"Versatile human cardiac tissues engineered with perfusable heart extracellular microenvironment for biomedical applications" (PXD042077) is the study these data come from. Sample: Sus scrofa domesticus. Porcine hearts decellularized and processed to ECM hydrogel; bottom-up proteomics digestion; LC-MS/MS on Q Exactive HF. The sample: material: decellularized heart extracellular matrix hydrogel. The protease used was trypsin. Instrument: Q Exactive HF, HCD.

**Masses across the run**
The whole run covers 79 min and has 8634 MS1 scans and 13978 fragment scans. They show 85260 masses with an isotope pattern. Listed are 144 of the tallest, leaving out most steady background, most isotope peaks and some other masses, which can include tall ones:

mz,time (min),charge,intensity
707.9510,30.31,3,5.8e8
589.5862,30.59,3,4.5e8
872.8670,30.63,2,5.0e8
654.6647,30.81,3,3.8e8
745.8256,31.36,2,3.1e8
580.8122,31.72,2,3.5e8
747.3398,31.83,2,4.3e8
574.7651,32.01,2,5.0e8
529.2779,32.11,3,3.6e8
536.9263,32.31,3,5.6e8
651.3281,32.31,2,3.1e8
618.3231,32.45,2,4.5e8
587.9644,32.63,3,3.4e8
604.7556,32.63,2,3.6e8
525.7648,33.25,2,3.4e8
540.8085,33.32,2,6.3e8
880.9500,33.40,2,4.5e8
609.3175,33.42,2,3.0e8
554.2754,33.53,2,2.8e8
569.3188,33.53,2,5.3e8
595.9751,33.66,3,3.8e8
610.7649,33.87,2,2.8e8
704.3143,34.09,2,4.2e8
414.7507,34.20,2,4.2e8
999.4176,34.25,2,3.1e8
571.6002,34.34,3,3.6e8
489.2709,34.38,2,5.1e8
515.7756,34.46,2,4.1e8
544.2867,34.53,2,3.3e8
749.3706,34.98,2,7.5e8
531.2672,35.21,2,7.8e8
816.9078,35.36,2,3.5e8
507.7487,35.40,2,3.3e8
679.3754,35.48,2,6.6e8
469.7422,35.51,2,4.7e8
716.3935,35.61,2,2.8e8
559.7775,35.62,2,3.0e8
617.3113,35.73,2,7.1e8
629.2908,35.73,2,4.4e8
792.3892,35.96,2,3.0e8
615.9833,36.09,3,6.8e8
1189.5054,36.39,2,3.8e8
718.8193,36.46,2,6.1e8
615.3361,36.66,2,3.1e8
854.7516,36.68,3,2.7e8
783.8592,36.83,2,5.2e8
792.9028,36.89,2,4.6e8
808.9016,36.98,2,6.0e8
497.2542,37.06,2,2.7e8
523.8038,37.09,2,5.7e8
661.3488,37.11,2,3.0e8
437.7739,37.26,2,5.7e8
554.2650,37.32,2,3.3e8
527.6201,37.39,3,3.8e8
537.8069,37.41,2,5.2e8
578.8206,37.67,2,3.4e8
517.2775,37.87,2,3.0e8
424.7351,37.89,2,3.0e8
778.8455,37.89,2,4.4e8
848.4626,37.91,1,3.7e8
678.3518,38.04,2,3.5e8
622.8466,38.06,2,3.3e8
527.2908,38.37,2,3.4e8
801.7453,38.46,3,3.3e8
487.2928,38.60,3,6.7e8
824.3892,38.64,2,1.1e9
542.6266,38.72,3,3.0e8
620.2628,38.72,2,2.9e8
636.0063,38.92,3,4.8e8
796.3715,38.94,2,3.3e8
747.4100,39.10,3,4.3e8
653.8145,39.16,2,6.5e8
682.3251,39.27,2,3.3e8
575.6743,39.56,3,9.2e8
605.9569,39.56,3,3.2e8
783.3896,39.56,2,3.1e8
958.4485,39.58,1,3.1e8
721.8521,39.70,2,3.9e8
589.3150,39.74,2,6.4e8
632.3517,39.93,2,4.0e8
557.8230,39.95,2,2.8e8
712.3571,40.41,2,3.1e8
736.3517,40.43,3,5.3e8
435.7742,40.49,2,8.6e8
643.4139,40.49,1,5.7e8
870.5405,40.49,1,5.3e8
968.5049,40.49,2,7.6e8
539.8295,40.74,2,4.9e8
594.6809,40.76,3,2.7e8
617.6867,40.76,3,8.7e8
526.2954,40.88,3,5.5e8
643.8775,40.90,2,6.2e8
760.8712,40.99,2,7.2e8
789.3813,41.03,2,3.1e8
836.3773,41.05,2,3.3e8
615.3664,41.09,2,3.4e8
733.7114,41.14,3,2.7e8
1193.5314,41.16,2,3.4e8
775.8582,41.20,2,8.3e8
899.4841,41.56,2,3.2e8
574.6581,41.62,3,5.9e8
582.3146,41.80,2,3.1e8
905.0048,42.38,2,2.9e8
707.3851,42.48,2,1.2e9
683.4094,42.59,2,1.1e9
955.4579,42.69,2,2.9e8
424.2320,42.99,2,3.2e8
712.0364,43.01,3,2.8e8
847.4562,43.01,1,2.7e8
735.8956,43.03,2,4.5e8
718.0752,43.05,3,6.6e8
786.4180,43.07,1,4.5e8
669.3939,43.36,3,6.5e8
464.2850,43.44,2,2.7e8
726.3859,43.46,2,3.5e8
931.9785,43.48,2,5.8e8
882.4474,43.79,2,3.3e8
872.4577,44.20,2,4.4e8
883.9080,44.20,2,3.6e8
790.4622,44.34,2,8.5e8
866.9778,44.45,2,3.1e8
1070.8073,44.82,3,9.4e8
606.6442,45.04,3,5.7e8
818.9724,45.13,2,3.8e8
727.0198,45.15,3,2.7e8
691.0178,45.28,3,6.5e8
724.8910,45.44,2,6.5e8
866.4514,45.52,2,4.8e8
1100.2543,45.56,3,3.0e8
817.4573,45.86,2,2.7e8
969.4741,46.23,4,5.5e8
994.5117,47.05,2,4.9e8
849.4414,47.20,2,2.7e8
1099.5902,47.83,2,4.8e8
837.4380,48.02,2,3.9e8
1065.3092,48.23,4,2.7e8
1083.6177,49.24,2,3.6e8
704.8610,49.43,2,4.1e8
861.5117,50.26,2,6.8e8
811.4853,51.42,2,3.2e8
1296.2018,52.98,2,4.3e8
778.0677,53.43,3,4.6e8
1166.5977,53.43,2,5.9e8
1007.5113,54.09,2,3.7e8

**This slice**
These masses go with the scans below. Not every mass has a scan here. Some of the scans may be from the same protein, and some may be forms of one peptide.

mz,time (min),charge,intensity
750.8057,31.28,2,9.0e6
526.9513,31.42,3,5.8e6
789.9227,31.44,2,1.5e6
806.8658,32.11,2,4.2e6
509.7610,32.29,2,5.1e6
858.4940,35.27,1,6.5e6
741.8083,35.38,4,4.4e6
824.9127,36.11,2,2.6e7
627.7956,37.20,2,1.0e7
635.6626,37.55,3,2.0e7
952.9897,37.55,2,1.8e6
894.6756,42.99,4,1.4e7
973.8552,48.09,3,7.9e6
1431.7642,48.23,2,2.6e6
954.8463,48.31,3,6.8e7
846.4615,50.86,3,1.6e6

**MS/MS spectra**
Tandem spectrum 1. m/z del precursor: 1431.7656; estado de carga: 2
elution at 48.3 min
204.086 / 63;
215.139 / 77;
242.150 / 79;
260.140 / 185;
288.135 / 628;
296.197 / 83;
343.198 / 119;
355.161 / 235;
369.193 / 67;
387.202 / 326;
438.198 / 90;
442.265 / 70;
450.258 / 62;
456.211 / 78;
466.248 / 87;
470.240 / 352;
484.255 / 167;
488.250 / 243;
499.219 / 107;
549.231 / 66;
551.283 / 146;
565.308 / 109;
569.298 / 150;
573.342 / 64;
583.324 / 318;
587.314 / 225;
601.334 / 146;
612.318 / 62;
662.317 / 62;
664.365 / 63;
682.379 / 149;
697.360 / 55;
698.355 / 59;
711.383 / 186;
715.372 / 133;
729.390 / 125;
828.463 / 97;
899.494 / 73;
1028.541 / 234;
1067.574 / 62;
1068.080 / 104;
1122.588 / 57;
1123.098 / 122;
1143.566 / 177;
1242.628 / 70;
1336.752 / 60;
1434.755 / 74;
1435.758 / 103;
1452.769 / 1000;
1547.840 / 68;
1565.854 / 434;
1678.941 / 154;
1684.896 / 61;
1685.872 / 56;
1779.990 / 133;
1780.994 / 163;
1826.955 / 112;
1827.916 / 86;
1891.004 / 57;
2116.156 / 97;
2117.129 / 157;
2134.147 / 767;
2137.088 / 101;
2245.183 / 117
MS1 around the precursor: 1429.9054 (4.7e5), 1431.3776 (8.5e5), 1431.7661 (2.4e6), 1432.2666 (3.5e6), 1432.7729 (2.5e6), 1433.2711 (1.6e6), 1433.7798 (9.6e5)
Fragment ions: 215.139 = internal TL; 242.150 = internal LQ; 260.140 = a2+; 288.135 = b2+; 343.198 = internal TLQ; 355.161 = internal QPE; 369.193 = b3-H2O+; 387.202 = b3+; 442.265 = internal VTLQ; 450.258 = y4+; 456.211 = internal PEQT; 470.240 = b4-H2O+; 488.250 = b4+; 569.298 = y5-H2O+; 573.342 = a5+; 583.324 = b5-H2O+; 587.314 = y5+; 601.334 = b5+; 682.379 = internal PEQTIL; 697.360 = y6-H2O+; 698.355 = y6-NH3+; 711.383 = b6-H2O+; 715.372 = y6+; 729.390 = b6+; 828.463 = y7+; 899.494 = y8+; 1028.541 = y9+; 1067.574 = y19++; 1068.080 = y19++ iso1; 1122.588 = y20-H2O++; 1123.098 = y20-NH3++; 1143.566 = y10+; 1242.628 = y11+; 1434.755 = y13-H2O+; 1435.758 = y13-NH3+; 1452.769 = y13+; 1547.840 = y14-H2O+; 1565.854 = y14+; 1678.941 = y15+; 1779.990 = y16+; 1780.994 = y16+ iso1; 1891.004 = y17-NH3+; 2117.129 = y19-NH3+; 2134.147 = y19+; 2245.183 = y20-NH3+
Candidate: TWVTLQPEQTILPLVDEALQHTTTK 0.99
Protein: Laminin subunit alpha-2 (A0A8D1EP26)

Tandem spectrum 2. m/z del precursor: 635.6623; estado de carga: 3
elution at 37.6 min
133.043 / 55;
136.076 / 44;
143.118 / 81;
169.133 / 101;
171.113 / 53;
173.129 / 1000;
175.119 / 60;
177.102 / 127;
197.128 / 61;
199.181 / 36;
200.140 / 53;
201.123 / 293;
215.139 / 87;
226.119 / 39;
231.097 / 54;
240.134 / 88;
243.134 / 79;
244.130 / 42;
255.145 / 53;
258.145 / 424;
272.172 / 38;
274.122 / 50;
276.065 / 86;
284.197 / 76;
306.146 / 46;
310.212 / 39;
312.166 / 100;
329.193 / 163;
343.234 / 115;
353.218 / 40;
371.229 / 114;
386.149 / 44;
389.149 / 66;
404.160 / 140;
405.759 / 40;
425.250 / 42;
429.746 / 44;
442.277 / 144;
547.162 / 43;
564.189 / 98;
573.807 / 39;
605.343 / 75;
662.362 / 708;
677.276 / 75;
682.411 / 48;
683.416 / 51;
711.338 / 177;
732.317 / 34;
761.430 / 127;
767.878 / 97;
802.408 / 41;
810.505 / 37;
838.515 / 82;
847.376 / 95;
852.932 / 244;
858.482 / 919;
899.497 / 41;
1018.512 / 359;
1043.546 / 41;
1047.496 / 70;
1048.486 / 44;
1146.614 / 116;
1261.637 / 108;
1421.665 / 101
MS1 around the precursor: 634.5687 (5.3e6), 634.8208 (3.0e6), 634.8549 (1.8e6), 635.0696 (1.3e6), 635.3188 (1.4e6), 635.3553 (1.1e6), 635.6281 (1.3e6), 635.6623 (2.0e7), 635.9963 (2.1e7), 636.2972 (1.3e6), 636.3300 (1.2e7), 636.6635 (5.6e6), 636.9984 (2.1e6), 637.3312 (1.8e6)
Fragment ions: 133.043 = imm. C(cam); 136.076 = imm. Y; 143.118 = internal LG-CO; 169.133 = internal PV-CO; 171.113 = internal LG; 173.129 = a2+; 175.119 = y1+; 197.128 = internal PV; 201.123 = b2+; 240.134 = b3-H2O+; 244.130 = internal DK; 255.145 = y2-NH3+; 258.145 = b3+; 272.172 = y2+; 274.122 = internal IC(cam); 276.065 = internal C(cam)D; 284.197 = internal LGL; 312.166 = y3-NH3+; 329.193 = y3+; 343.234 = a4+; 353.218 = b4-H2O+; 371.229 = b4+; 389.149 = internal IC(cam)D; 404.160 = internal C(cam)DK; 425.250 = y4-NH3+; 429.746 = y8++; 442.277 = y4+; 564.189 = internal C(cam)DKC(cam); 573.807 = y10++; 605.343 = y5+; 662.362 = y6+; 711.338 = y12++; 761.430 = y7+; 767.878 = y13++; 852.932 = y15++; 858.482 = y8+; 1018.512 = y9+; 1047.496 = b9+; 1146.614 = y10+; 1261.637 = y11+; 1421.665 = y12+
Candidate: SLGLIC(cam)DKC(cam)PVGYIGPR 0.99
Protein: Laminin subunit alpha-2 (A0A8D1EP26)

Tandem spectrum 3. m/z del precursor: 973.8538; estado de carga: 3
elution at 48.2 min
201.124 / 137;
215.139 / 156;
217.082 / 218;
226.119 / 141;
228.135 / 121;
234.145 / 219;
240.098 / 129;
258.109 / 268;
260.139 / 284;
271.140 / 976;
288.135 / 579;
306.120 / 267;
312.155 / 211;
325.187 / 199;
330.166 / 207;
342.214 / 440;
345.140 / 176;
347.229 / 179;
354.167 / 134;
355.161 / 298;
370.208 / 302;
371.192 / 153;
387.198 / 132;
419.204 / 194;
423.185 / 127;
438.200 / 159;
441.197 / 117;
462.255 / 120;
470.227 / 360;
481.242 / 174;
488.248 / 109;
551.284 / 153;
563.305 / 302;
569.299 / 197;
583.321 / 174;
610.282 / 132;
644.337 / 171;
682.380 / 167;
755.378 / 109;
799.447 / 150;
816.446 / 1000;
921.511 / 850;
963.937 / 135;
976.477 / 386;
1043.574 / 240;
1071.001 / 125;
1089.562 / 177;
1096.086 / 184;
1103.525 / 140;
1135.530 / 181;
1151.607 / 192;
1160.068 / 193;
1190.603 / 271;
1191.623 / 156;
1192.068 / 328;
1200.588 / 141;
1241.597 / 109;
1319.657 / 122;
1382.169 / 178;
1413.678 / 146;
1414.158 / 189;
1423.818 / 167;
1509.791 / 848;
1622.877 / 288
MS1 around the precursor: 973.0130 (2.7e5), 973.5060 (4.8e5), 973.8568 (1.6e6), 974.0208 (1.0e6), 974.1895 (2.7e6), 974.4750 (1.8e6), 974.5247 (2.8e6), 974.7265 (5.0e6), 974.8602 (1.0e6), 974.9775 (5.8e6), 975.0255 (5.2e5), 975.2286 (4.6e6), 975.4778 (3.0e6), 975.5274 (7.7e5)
Fragment ions: 260.139 = a2+; 288.135 = b2+; 355.161 = internal QPE; 488.248 = b4+; 583.321 = b5-H2O+; 644.337 = y5+; 682.380 = internal PEQTIL; 1096.086 = y19++; 1151.607 = y20-NH3++; 1200.588 = y10+; 1509.791 = y13+; 1622.877 = y14+
Candidate: TWVTLQPEQTILPLVDEALQH(cam)TTTK 0.35
Protein: Laminin subunit alpha-2 (A0A8D1EP26), if the peptide is right

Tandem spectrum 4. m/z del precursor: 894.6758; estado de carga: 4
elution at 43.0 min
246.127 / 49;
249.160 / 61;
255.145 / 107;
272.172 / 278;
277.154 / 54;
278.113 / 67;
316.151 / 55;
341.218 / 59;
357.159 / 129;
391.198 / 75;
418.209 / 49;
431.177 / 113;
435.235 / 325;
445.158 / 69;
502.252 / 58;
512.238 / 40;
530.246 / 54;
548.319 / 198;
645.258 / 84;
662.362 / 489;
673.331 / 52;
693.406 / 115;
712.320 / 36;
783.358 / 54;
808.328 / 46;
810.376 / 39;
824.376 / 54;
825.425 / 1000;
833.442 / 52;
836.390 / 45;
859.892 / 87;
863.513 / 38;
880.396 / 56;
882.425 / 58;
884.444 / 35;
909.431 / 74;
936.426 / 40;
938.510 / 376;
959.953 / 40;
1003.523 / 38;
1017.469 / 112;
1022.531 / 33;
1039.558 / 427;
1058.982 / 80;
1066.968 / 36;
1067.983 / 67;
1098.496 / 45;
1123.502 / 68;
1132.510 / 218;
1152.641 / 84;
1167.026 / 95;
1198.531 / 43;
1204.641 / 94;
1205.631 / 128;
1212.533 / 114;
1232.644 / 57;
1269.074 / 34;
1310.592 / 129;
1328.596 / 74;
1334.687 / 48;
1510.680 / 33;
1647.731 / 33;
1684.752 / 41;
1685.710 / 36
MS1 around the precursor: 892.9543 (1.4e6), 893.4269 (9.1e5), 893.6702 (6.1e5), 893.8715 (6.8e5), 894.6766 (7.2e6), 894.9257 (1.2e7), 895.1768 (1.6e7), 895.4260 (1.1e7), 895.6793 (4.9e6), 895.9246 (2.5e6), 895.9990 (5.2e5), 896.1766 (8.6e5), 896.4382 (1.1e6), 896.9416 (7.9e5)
Fragment ions: 249.160 = internal LY-CO; 255.145 = y2-NH3+; 272.172 = y2+; 277.154 = internal LY; 278.113 = internal YN; 316.151 = b3+; 391.198 = internal LYN; 418.209 = y3-NH3+; 431.177 = b4+; 435.235 = y3+; 445.158 = internal DDVD; 502.252 = a5+; 512.238 = b5-H2O+; 530.246 = b5+; 548.319 = y4+; 662.362 = y5+; 712.320 = internal PWQYH; 783.358 = internal PWQYHA; 808.328 = b7+; 824.376 = b13++; 825.425 = y6+; 859.892 = b14++; 909.431 = b15++; 936.426 = b8+; 938.510 = y7+; 959.953 = b16++; 1017.469 = b17++; 1022.531 = y8-NH3+; 1039.558 = y8+; 1058.982 = b18-H2O++; 1067.983 = b18++; 1123.502 = b19-H2O++; 1132.510 = b19++; 1152.641 = y9+; 1212.533 = b20++; 1269.074 = b21++; 1310.592 = b22-H2O++; 1510.680 = b12+; 1647.731 = b13+
Candidate: SLDDVDYKPWQYHAVTDTEC(cam)LTLYNIYPR 0.99
Protein: Laminin subunit alpha-2 (A0A8D1EP26)

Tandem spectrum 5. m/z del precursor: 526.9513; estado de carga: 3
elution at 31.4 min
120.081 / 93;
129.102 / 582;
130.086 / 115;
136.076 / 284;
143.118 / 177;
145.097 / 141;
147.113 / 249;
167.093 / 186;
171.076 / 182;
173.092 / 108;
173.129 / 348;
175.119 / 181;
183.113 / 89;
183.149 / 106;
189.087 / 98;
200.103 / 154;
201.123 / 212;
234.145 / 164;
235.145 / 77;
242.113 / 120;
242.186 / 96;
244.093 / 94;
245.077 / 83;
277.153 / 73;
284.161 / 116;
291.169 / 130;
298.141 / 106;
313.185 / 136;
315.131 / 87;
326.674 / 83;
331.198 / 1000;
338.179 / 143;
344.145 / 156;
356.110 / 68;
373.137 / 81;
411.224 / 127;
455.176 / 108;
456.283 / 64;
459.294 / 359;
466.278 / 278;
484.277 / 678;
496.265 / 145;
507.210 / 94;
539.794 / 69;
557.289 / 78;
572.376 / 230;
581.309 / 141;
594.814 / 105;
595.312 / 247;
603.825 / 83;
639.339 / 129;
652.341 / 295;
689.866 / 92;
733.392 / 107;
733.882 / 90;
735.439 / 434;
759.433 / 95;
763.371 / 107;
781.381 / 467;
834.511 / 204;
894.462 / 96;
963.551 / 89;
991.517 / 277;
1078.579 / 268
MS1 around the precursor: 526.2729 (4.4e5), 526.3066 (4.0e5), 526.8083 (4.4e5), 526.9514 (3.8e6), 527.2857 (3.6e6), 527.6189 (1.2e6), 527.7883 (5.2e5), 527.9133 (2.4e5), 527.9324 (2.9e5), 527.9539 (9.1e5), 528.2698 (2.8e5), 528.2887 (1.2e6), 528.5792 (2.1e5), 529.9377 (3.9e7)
Fragment ions: 129.102 = y1-H2O+; 130.086 = y1-NH3+; 136.076 = imm. Y; 145.097 = internal TA-CO; 147.113 = y1+; 171.076 = internal ST-H2O; 173.092 = internal TA; 173.129 = a2+; 183.113 = b2-H2O+; 189.087 = internal ST; 200.103 = internal AQ; 201.123 = b2+; 234.145 = y2+; 242.186 = internal LK; 244.093 = internal QD; 245.077 = internal DE; 277.153 = internal YL; 284.161 = b3-H2O+; 313.185 = y3-H2O+; 315.131 = internal AQD; 331.198 = y3+; 344.145 = internal DEV; 373.137 = internal QDE; 459.294 = y4+; 507.210 = internal DEVY; 539.794 = y9++; 572.376 = y5+; 594.814 = y10-H2O++; 595.312 = y10-NH3++; 603.825 = y10++; 639.339 = y11++; 689.866 = y12++; 735.439 = y6+; 834.511 = y7+; 963.551 = y8+; 1078.579 = y9+
Candidate: ISTAQDEVYLKPSK 0.99
Protein: Laminin subunit alpha-2 (A0A8D1EP26)

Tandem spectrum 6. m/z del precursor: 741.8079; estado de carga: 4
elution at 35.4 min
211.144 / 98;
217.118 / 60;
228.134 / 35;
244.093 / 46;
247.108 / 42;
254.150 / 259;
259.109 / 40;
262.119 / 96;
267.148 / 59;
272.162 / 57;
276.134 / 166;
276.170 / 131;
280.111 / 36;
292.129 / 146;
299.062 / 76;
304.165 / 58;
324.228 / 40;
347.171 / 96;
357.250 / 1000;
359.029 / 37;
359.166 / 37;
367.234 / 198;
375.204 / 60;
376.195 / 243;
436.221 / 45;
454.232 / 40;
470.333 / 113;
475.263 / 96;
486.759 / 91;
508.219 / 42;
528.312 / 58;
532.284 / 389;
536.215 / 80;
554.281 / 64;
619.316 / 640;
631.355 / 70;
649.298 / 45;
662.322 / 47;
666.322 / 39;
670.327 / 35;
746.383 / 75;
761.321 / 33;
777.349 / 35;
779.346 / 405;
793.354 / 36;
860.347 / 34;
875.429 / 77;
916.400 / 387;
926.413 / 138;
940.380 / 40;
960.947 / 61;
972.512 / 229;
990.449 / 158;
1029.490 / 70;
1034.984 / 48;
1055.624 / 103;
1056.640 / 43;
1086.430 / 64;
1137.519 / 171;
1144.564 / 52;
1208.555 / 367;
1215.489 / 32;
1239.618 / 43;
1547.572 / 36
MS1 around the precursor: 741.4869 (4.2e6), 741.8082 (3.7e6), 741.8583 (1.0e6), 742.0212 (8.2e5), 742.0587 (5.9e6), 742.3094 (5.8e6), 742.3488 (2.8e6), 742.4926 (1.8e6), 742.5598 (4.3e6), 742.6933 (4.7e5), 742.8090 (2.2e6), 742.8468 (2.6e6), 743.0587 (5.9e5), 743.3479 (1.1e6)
Fragment ions: 292.129 = b3+; 359.166 = y3-NH3+; 375.204 = internal FNL; 376.195 = y3+; 475.263 = y4+; 532.284 = y5+; 536.215 = b5-NH3+; 619.316 = y6+; 649.298 = b6-NH3+; 666.322 = b6+; 777.349 = b7-NH3+; 779.346 = y7+; 926.413 = y8+; 1215.489 = y10+; 1547.572 = y13+
Candidate: SGFFNLQEDNHKGC(cam)DEC(cam)FC(cam)SGVSNR 0.90
Protein: Laminin subunit alpha-2 (A0A8D1EP26)
Further peaks fit a co-eluting peptide: FQAFDEDTGQVAR (2+, m/z 742.34): 276.134 = b2+; 347.171 = b3+; 631.355 = y6+; 746.383 = y7+; 990.449 = y9+; 1137.519 = y10+; 1208.555 = y11+

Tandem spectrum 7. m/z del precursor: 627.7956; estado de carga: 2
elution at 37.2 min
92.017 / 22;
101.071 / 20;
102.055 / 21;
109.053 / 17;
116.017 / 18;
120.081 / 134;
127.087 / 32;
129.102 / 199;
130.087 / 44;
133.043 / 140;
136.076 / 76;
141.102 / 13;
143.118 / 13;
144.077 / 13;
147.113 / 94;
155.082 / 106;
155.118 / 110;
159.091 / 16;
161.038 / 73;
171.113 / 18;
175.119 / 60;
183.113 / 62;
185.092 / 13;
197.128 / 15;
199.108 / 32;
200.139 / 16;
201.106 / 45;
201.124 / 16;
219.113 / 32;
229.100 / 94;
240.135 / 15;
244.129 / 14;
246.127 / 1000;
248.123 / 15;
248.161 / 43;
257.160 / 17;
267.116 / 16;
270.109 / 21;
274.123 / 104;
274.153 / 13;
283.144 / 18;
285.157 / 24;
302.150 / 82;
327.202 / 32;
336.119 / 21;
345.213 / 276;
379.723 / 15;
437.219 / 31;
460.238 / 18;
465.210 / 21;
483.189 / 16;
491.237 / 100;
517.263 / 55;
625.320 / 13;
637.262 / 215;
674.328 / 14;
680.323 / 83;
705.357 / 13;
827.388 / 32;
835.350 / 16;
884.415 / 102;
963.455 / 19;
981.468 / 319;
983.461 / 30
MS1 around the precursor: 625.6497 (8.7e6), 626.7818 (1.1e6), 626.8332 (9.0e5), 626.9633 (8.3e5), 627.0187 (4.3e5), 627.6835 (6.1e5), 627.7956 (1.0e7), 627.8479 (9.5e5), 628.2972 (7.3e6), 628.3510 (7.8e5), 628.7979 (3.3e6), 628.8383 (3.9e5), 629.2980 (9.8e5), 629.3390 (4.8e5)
Fragment ions: 120.081 = imm. F; 127.087 = internal PG-CO; 129.102 = y1-H2O+; 130.087 = y1-NH3+; 133.043 = a1+; 136.076 = imm. Y; 147.113 = y1+; 155.082 = internal PG; 171.113 = internal PT-CO; 199.108 = internal PT; 246.127 = a2+; 248.161 = y2+; 270.109 = internal GDP; 274.123 = b2+; 302.150 = internal PGF; 327.202 = y3-H2O+; 336.119 = internal YGD; 345.213 = y3+; 460.238 = y4+; 465.210 = internal PGFY; 483.189 = internal FYGD; 491.237 = y9++; 517.263 = y5+; 637.262 = internal PGFYGD; 680.323 = y6+; 827.388 = y7+; 884.415 = y8+; 963.455 = y9-H2O+; 981.468 = y9+
Candidate: C(cam)LPGFYGDPTK 0.99
Protein: Laminin subunit alpha-2 (A0A8D1EP26)

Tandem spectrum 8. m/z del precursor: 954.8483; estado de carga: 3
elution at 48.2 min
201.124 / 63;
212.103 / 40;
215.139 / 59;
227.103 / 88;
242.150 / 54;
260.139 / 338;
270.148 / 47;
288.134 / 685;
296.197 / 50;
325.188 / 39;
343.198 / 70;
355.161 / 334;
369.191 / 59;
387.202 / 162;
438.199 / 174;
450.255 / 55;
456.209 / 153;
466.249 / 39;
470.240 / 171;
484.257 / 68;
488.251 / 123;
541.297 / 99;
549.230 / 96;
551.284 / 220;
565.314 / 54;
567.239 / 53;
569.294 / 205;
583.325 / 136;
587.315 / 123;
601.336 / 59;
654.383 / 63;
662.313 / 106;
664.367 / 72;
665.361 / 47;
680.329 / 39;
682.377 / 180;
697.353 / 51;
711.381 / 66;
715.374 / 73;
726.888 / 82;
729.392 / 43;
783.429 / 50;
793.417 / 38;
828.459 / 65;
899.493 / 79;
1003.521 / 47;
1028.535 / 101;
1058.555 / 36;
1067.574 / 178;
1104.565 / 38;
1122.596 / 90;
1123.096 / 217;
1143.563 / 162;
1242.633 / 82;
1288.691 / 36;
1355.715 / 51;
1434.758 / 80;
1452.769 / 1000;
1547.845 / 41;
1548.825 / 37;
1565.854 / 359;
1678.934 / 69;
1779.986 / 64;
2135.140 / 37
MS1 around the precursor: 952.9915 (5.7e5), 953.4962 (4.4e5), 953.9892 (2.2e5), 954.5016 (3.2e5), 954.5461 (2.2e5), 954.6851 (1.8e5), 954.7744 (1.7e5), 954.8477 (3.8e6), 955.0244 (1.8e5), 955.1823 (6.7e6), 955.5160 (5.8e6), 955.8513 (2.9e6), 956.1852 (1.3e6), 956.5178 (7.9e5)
Same neutral mass as scan 1, at another charge and at about the same time. Recurring here: that scan's y9+, y10+, y11+, y13+, y14+, y15+, y16+ and y19++.
Fragment ions: 201.124 = internal VT; 215.139 = internal TL; 227.103 = internal PE; 242.150 = internal LQ; 260.139 = a2+; 288.134 = b2+; 325.188 = internal TLQ-H2O; 343.198 = internal TLQ; 355.161 = internal QPE; 369.191 = b3-H2O+; 387.202 = b3+; 450.255 = y4+; 456.209 = internal PEQT; 470.240 = b4-H2O+; 488.251 = b4+; 569.294 = internal PEQTI; 583.325 = b5-H2O+; 587.315 = y5+; 601.336 = b5+; 682.377 = internal PEQTIL; 711.381 = b6-H2O+; 715.374 = y6+; 726.888 = y13++; 729.392 = b6+; 783.429 = y14++; 828.459 = y7+; 899.493 = y8+; 1028.535 = y9+; 1067.574 = y19++; 1122.596 = y20-H2O++; 1123.096 = y20-NH3++; 1143.563 = y10+; 1242.633 = y11+; 1355.715 = y12+; 1434.758 = y13-H2O+; 1452.769 = y13+; 1547.845 = y14-H2O+; 1548.825 = y14-NH3+; 1565.854 = y14+; 1678.934 = y15+; 1779.986 = y16+
Candidate: TWVTLQPEQTILPLVDEALQHTTTK 0.99
Protein: Laminin subunit alpha-2 (A0A8D1EP26)

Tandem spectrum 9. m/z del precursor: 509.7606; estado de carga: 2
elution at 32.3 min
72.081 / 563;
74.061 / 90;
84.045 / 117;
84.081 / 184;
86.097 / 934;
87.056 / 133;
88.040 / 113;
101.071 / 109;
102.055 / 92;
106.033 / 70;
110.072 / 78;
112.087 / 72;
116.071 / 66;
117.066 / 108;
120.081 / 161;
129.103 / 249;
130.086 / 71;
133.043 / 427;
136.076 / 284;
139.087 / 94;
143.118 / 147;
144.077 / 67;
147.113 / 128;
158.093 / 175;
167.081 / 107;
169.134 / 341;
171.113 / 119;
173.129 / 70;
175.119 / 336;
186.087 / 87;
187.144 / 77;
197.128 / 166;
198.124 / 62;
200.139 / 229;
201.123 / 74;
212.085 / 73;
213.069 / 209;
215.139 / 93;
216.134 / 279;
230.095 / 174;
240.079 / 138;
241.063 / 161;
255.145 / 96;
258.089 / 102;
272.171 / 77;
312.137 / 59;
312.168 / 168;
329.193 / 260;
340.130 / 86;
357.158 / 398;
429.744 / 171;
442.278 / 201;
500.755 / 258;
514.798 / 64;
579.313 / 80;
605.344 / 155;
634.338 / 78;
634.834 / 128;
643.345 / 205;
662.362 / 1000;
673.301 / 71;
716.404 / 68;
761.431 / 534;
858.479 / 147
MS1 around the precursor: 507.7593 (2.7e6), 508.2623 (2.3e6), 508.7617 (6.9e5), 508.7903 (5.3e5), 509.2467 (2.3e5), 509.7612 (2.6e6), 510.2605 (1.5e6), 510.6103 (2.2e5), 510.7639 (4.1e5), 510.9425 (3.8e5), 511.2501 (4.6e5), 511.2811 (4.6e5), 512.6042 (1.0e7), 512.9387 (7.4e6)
Against scan 2, this peptide measures about 886.46 Da lighter. The peaks in common include that scan's y2+, y3+, y4+, y5+, y6+, y7+, y8+ and y8++.
Fragment ions: 72.081 = imm. V; 86.097 = imm. L/I; 112.087 = imm. R-NH3; 133.043 = a1+; 136.076 = imm. Y; 143.118 = internal IG-CO; 158.093 = y1-NH3+; 169.134 = internal PV-CO; 171.113 = internal IG; 175.119 = y1+; 197.128 = internal PV; 230.095 = a2+; 240.079 = b2-H2O+; 255.145 = y2-NH3+; 258.089 = b2+; 272.171 = y2+; 312.168 = y3-NH3+; 329.193 = y3+; 357.158 = b3+; 429.744 = y8++; 442.278 = y4+; 500.755 = p-H2O++; 605.344 = y5+; 662.362 = y6+; 761.431 = y7+; 858.479 = y8+
Candidate: C(cam)PVGYIGPR 0.99
Protein: Laminin subunit alpha-2 (A0A8D1EP26)

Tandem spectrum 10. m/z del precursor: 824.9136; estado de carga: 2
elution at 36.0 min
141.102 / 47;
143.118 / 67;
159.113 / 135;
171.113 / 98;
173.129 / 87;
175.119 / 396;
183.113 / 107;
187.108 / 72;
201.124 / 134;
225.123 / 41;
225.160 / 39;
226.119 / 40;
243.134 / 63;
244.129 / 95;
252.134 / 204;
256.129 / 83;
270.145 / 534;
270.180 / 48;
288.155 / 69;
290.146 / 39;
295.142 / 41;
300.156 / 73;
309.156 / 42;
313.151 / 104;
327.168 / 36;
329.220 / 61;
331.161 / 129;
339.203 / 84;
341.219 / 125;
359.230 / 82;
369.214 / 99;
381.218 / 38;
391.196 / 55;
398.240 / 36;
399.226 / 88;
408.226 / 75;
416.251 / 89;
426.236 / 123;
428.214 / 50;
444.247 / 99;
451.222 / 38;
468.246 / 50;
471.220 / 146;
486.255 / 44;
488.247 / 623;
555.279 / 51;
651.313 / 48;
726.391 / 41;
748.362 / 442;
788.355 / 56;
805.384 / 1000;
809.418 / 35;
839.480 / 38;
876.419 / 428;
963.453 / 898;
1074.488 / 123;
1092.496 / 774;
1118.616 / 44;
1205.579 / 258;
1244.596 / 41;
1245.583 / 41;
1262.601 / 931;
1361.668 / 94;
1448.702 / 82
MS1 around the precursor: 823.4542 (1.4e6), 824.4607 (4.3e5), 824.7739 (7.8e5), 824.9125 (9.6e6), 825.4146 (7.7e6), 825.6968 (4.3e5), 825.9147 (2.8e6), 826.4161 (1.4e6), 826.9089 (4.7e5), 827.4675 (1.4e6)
Fragment ions: 143.118 = internal GL-CO; 159.113 = internal SV-CO; 171.113 = internal GL; 173.129 = a2+; 175.119 = y1+; 183.113 = b2-H2O+; 187.108 = internal SV; 201.124 = b2+; 225.123 = internal LE-H2O; 226.119 = internal AGP; 243.134 = internal LE; 244.129 = internal SVG; 270.145 = b3-H2O+; 270.180 = internal VGL; 288.155 = b3+; 290.146 = y2+; 300.156 = internal GLE; 313.151 = internal SAGP; 331.161 = internal SSVG; 369.214 = b4-H2O+; 391.196 = y3+; 399.226 = internal VGLE; 416.251 = a5+; 426.236 = b5-H2O+; 444.247 = b5+; 471.220 = y4-NH3+; 488.247 = y4+; 651.313 = y5+; 748.362 = y6+; 788.355 = y7-NH3+; 805.384 = y7+; 876.419 = y8+; 963.453 = y9+; 1074.488 = y10-H2O+; 1092.496 = y10+; 1205.579 = y11+; 1244.596 = y12-H2O+; 1245.583 = y12-NH3+; 1262.601 = y12+; 1361.668 = y13+; 1448.702 = y14+
Candidate: LSSVGLESAGPYPTDR 0.99
Protein: Laminin subunit alpha-2 (A0A8D1EP26)

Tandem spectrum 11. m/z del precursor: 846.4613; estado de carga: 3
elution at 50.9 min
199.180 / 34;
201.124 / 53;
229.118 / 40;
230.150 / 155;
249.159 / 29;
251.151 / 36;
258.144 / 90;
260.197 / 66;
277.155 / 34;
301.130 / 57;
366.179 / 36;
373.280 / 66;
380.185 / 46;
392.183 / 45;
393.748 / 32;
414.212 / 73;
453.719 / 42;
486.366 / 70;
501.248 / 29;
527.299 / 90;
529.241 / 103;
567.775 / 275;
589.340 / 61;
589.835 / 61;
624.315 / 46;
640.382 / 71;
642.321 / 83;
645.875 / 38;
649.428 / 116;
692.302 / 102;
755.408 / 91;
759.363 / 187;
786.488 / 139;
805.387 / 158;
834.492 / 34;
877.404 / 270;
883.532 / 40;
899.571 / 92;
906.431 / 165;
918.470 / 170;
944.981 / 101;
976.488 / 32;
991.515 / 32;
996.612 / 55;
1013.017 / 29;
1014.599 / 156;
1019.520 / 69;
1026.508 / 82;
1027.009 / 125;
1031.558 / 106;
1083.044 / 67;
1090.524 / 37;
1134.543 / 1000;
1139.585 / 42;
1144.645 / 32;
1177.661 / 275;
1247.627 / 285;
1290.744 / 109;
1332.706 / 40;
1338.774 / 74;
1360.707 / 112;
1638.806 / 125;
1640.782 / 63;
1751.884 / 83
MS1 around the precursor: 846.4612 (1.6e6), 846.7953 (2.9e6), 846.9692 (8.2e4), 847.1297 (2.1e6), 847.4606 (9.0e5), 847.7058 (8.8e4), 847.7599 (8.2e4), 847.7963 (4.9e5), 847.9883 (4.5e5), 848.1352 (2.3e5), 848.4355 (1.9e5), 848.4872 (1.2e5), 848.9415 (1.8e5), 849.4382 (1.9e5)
Fragment ions: 201.124 = internal VT; 229.118 = internal LD; 230.150 = a2+; 249.159 = internal LY-CO; 251.151 = internal IH; 258.144 = b2+; 260.197 = y2+; 277.155 = internal LY; 301.130 = internal HY; 366.179 = internal DIH; 373.280 = y3+; 380.185 = b6++; 392.183 = internal LYD; 393.748 = y6++; 414.212 = internal IHY; 453.719 = b7++; 486.366 = y4+; 527.299 = internal IHYI; 529.241 = internal YDIH; 567.775 = b9++; 589.340 = y9++; 624.315 = b10++; 645.875 = y10++; 649.428 = y5+; 759.363 = b6+; 786.488 = y6+; 899.571 = y7+; 906.431 = b7+; 944.981 = b15++; 991.515 = a8+; 1014.599 = y8+; 1019.520 = b8+; 1026.508 = b16++; 1027.009 = b16++ iso1; 1083.044 = b17++; 1134.543 = b9+; 1139.585 = b18++; 1177.661 = y9+; 1247.627 = b10+; 1290.744 = y10+; 1360.707 = b11+; 1638.806 = b13+; 1751.884 = b14+
Candidate: (cam)-TVTREDFLDILYDIHYILIK 0.25 or TVTRE(cam)DFLDILYDIHYILIK 0.10 or TVTRED(cam)FLDILYDIHYILIK 0.05
The fragments leave the site open.
Protein: Laminin subunit alpha-2 (A0A8D1EP26), if the peptide is right

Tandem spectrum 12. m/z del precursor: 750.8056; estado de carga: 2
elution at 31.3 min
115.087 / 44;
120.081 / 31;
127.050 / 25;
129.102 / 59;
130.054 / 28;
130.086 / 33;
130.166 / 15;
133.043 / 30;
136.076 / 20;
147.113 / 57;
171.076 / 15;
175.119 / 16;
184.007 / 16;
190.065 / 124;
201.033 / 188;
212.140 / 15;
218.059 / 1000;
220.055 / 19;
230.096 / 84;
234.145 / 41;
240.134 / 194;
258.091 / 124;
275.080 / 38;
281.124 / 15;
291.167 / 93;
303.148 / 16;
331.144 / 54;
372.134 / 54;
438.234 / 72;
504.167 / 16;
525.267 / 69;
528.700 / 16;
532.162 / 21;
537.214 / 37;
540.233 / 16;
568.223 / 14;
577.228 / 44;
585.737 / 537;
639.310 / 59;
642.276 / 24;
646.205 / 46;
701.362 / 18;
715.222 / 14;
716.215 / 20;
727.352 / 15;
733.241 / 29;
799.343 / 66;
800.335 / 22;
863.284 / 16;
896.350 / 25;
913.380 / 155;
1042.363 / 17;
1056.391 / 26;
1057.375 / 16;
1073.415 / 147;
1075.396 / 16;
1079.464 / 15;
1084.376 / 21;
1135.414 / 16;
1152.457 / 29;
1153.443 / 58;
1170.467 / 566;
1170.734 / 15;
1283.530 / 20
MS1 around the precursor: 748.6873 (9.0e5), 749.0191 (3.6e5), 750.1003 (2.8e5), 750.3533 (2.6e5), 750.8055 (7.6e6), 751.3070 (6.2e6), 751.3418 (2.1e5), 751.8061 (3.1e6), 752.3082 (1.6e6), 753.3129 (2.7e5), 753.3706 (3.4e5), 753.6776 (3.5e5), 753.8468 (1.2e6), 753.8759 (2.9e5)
Fragment ions: 120.081 = imm. F; 129.102 = y1-H2O+; 130.086 = y1-NH3+; 133.043 = imm. C(cam); 147.113 = y1+; 190.065 = a2+; 218.059 = b2+; 230.096 = internal PC(cam)-CO; 234.145 = y2+; 258.091 = internal PC(cam); 275.080 = internal C(cam)N; 291.167 = y3+; 303.148 = a3+; 331.144 = b3+; 372.134 = internal PC(cam)N; 438.234 = y4+; 525.267 = y5+; 528.700 = y9-NH3++; 532.162 = internal PC(cam)NC(cam); 537.214 = y9++; 577.228 = y10-NH3++; 585.737 = y10++; 639.310 = y6+; 642.276 = y11++; 646.205 = internal PC(cam)NC(cam)N; 733.241 = internal PC(cam)NC(cam)NS; 799.343 = y7+; 896.350 = y8-NH3+; 913.380 = y8+; 1056.391 = y9-NH3+; 1073.415 = y9+; 1152.457 = y10-H2O+; 1153.443 = y10-NH3+; 1170.467 = y10+
Candidate: GC(cam)IPC(cam)NC(cam)NSFGSK 0.99
Protein: Laminin subunit alpha-2 (A0A8D1EP26)

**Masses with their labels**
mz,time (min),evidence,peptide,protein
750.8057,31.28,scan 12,GC(cam)IPC(cam)NC(cam)NSFGSK,Laminin subunit alpha-2 (A0A8D1EP26)
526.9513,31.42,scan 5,ISTAQDEVYLKPSK,Laminin subunit alpha-2 (A0A8D1EP26)
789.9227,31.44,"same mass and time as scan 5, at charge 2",ISTAQDEVYLKPSK,Laminin subunit alpha-2 (A0A8D1EP26)
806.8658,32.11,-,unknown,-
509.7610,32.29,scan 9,C(cam)PVGYIGPR,Laminin subunit alpha-2 (A0A8D1EP26)
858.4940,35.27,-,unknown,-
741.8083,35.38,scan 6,SGFFNLQEDNHKGC(cam)DEC(cam)FC(cam)SGVSNR,Laminin subunit alpha-2 (A0A8D1EP26)
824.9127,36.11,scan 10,LSSVGLESAGPYPTDR,Laminin subunit alpha-2 (A0A8D1EP26)
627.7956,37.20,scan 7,C(cam)LPGFYGDPTK,Laminin subunit alpha-2 (A0A8D1EP26)
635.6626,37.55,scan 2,SLGLIC(cam)DKC(cam)PVGYIGPR,Laminin subunit alpha-2 (A0A8D1EP26)
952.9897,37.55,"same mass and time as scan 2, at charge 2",SLGLIC(cam)DKC(cam)PVGYIGPR,Laminin subunit alpha-2 (A0A8D1EP26)
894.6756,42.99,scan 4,SLDDVDYKPWQYHAVTDTEC(cam)LTLYNIYPR,Laminin subunit alpha-2 (A0A8D1EP26)
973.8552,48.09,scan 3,TWVTLQPEQTILPLVDEALQH(cam)TTTK (only a guess),"Laminin subunit alpha-2 (A0A8D1EP26), if the peptide is right"
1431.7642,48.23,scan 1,TWVTLQPEQTILPLVDEALQHTTTK,Laminin subunit alpha-2 (A0A8D1EP26)
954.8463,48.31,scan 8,TWVTLQPEQTILPLVDEALQHTTTK,Laminin subunit alpha-2 (A0A8D1EP26)
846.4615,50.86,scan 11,(cam)-TVTREDFLDILYDIHYILIK (only a guess),"Laminin subunit alpha-2 (A0A8D1EP26), if the peptide is right"

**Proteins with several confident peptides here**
- Scans 1, 2, 4, 5, 6, 7, 8, 9, 10 and 12: 9 peptides of Laminin subunit alpha-2 (A0A8D1EP26). These scans cover residues 161-189, 506-530, 639-652, 705-720, 793-803, 832-848, 968-980 and 1189-1213 of its 3128 residues. Scans 3 and 11 may belong here too.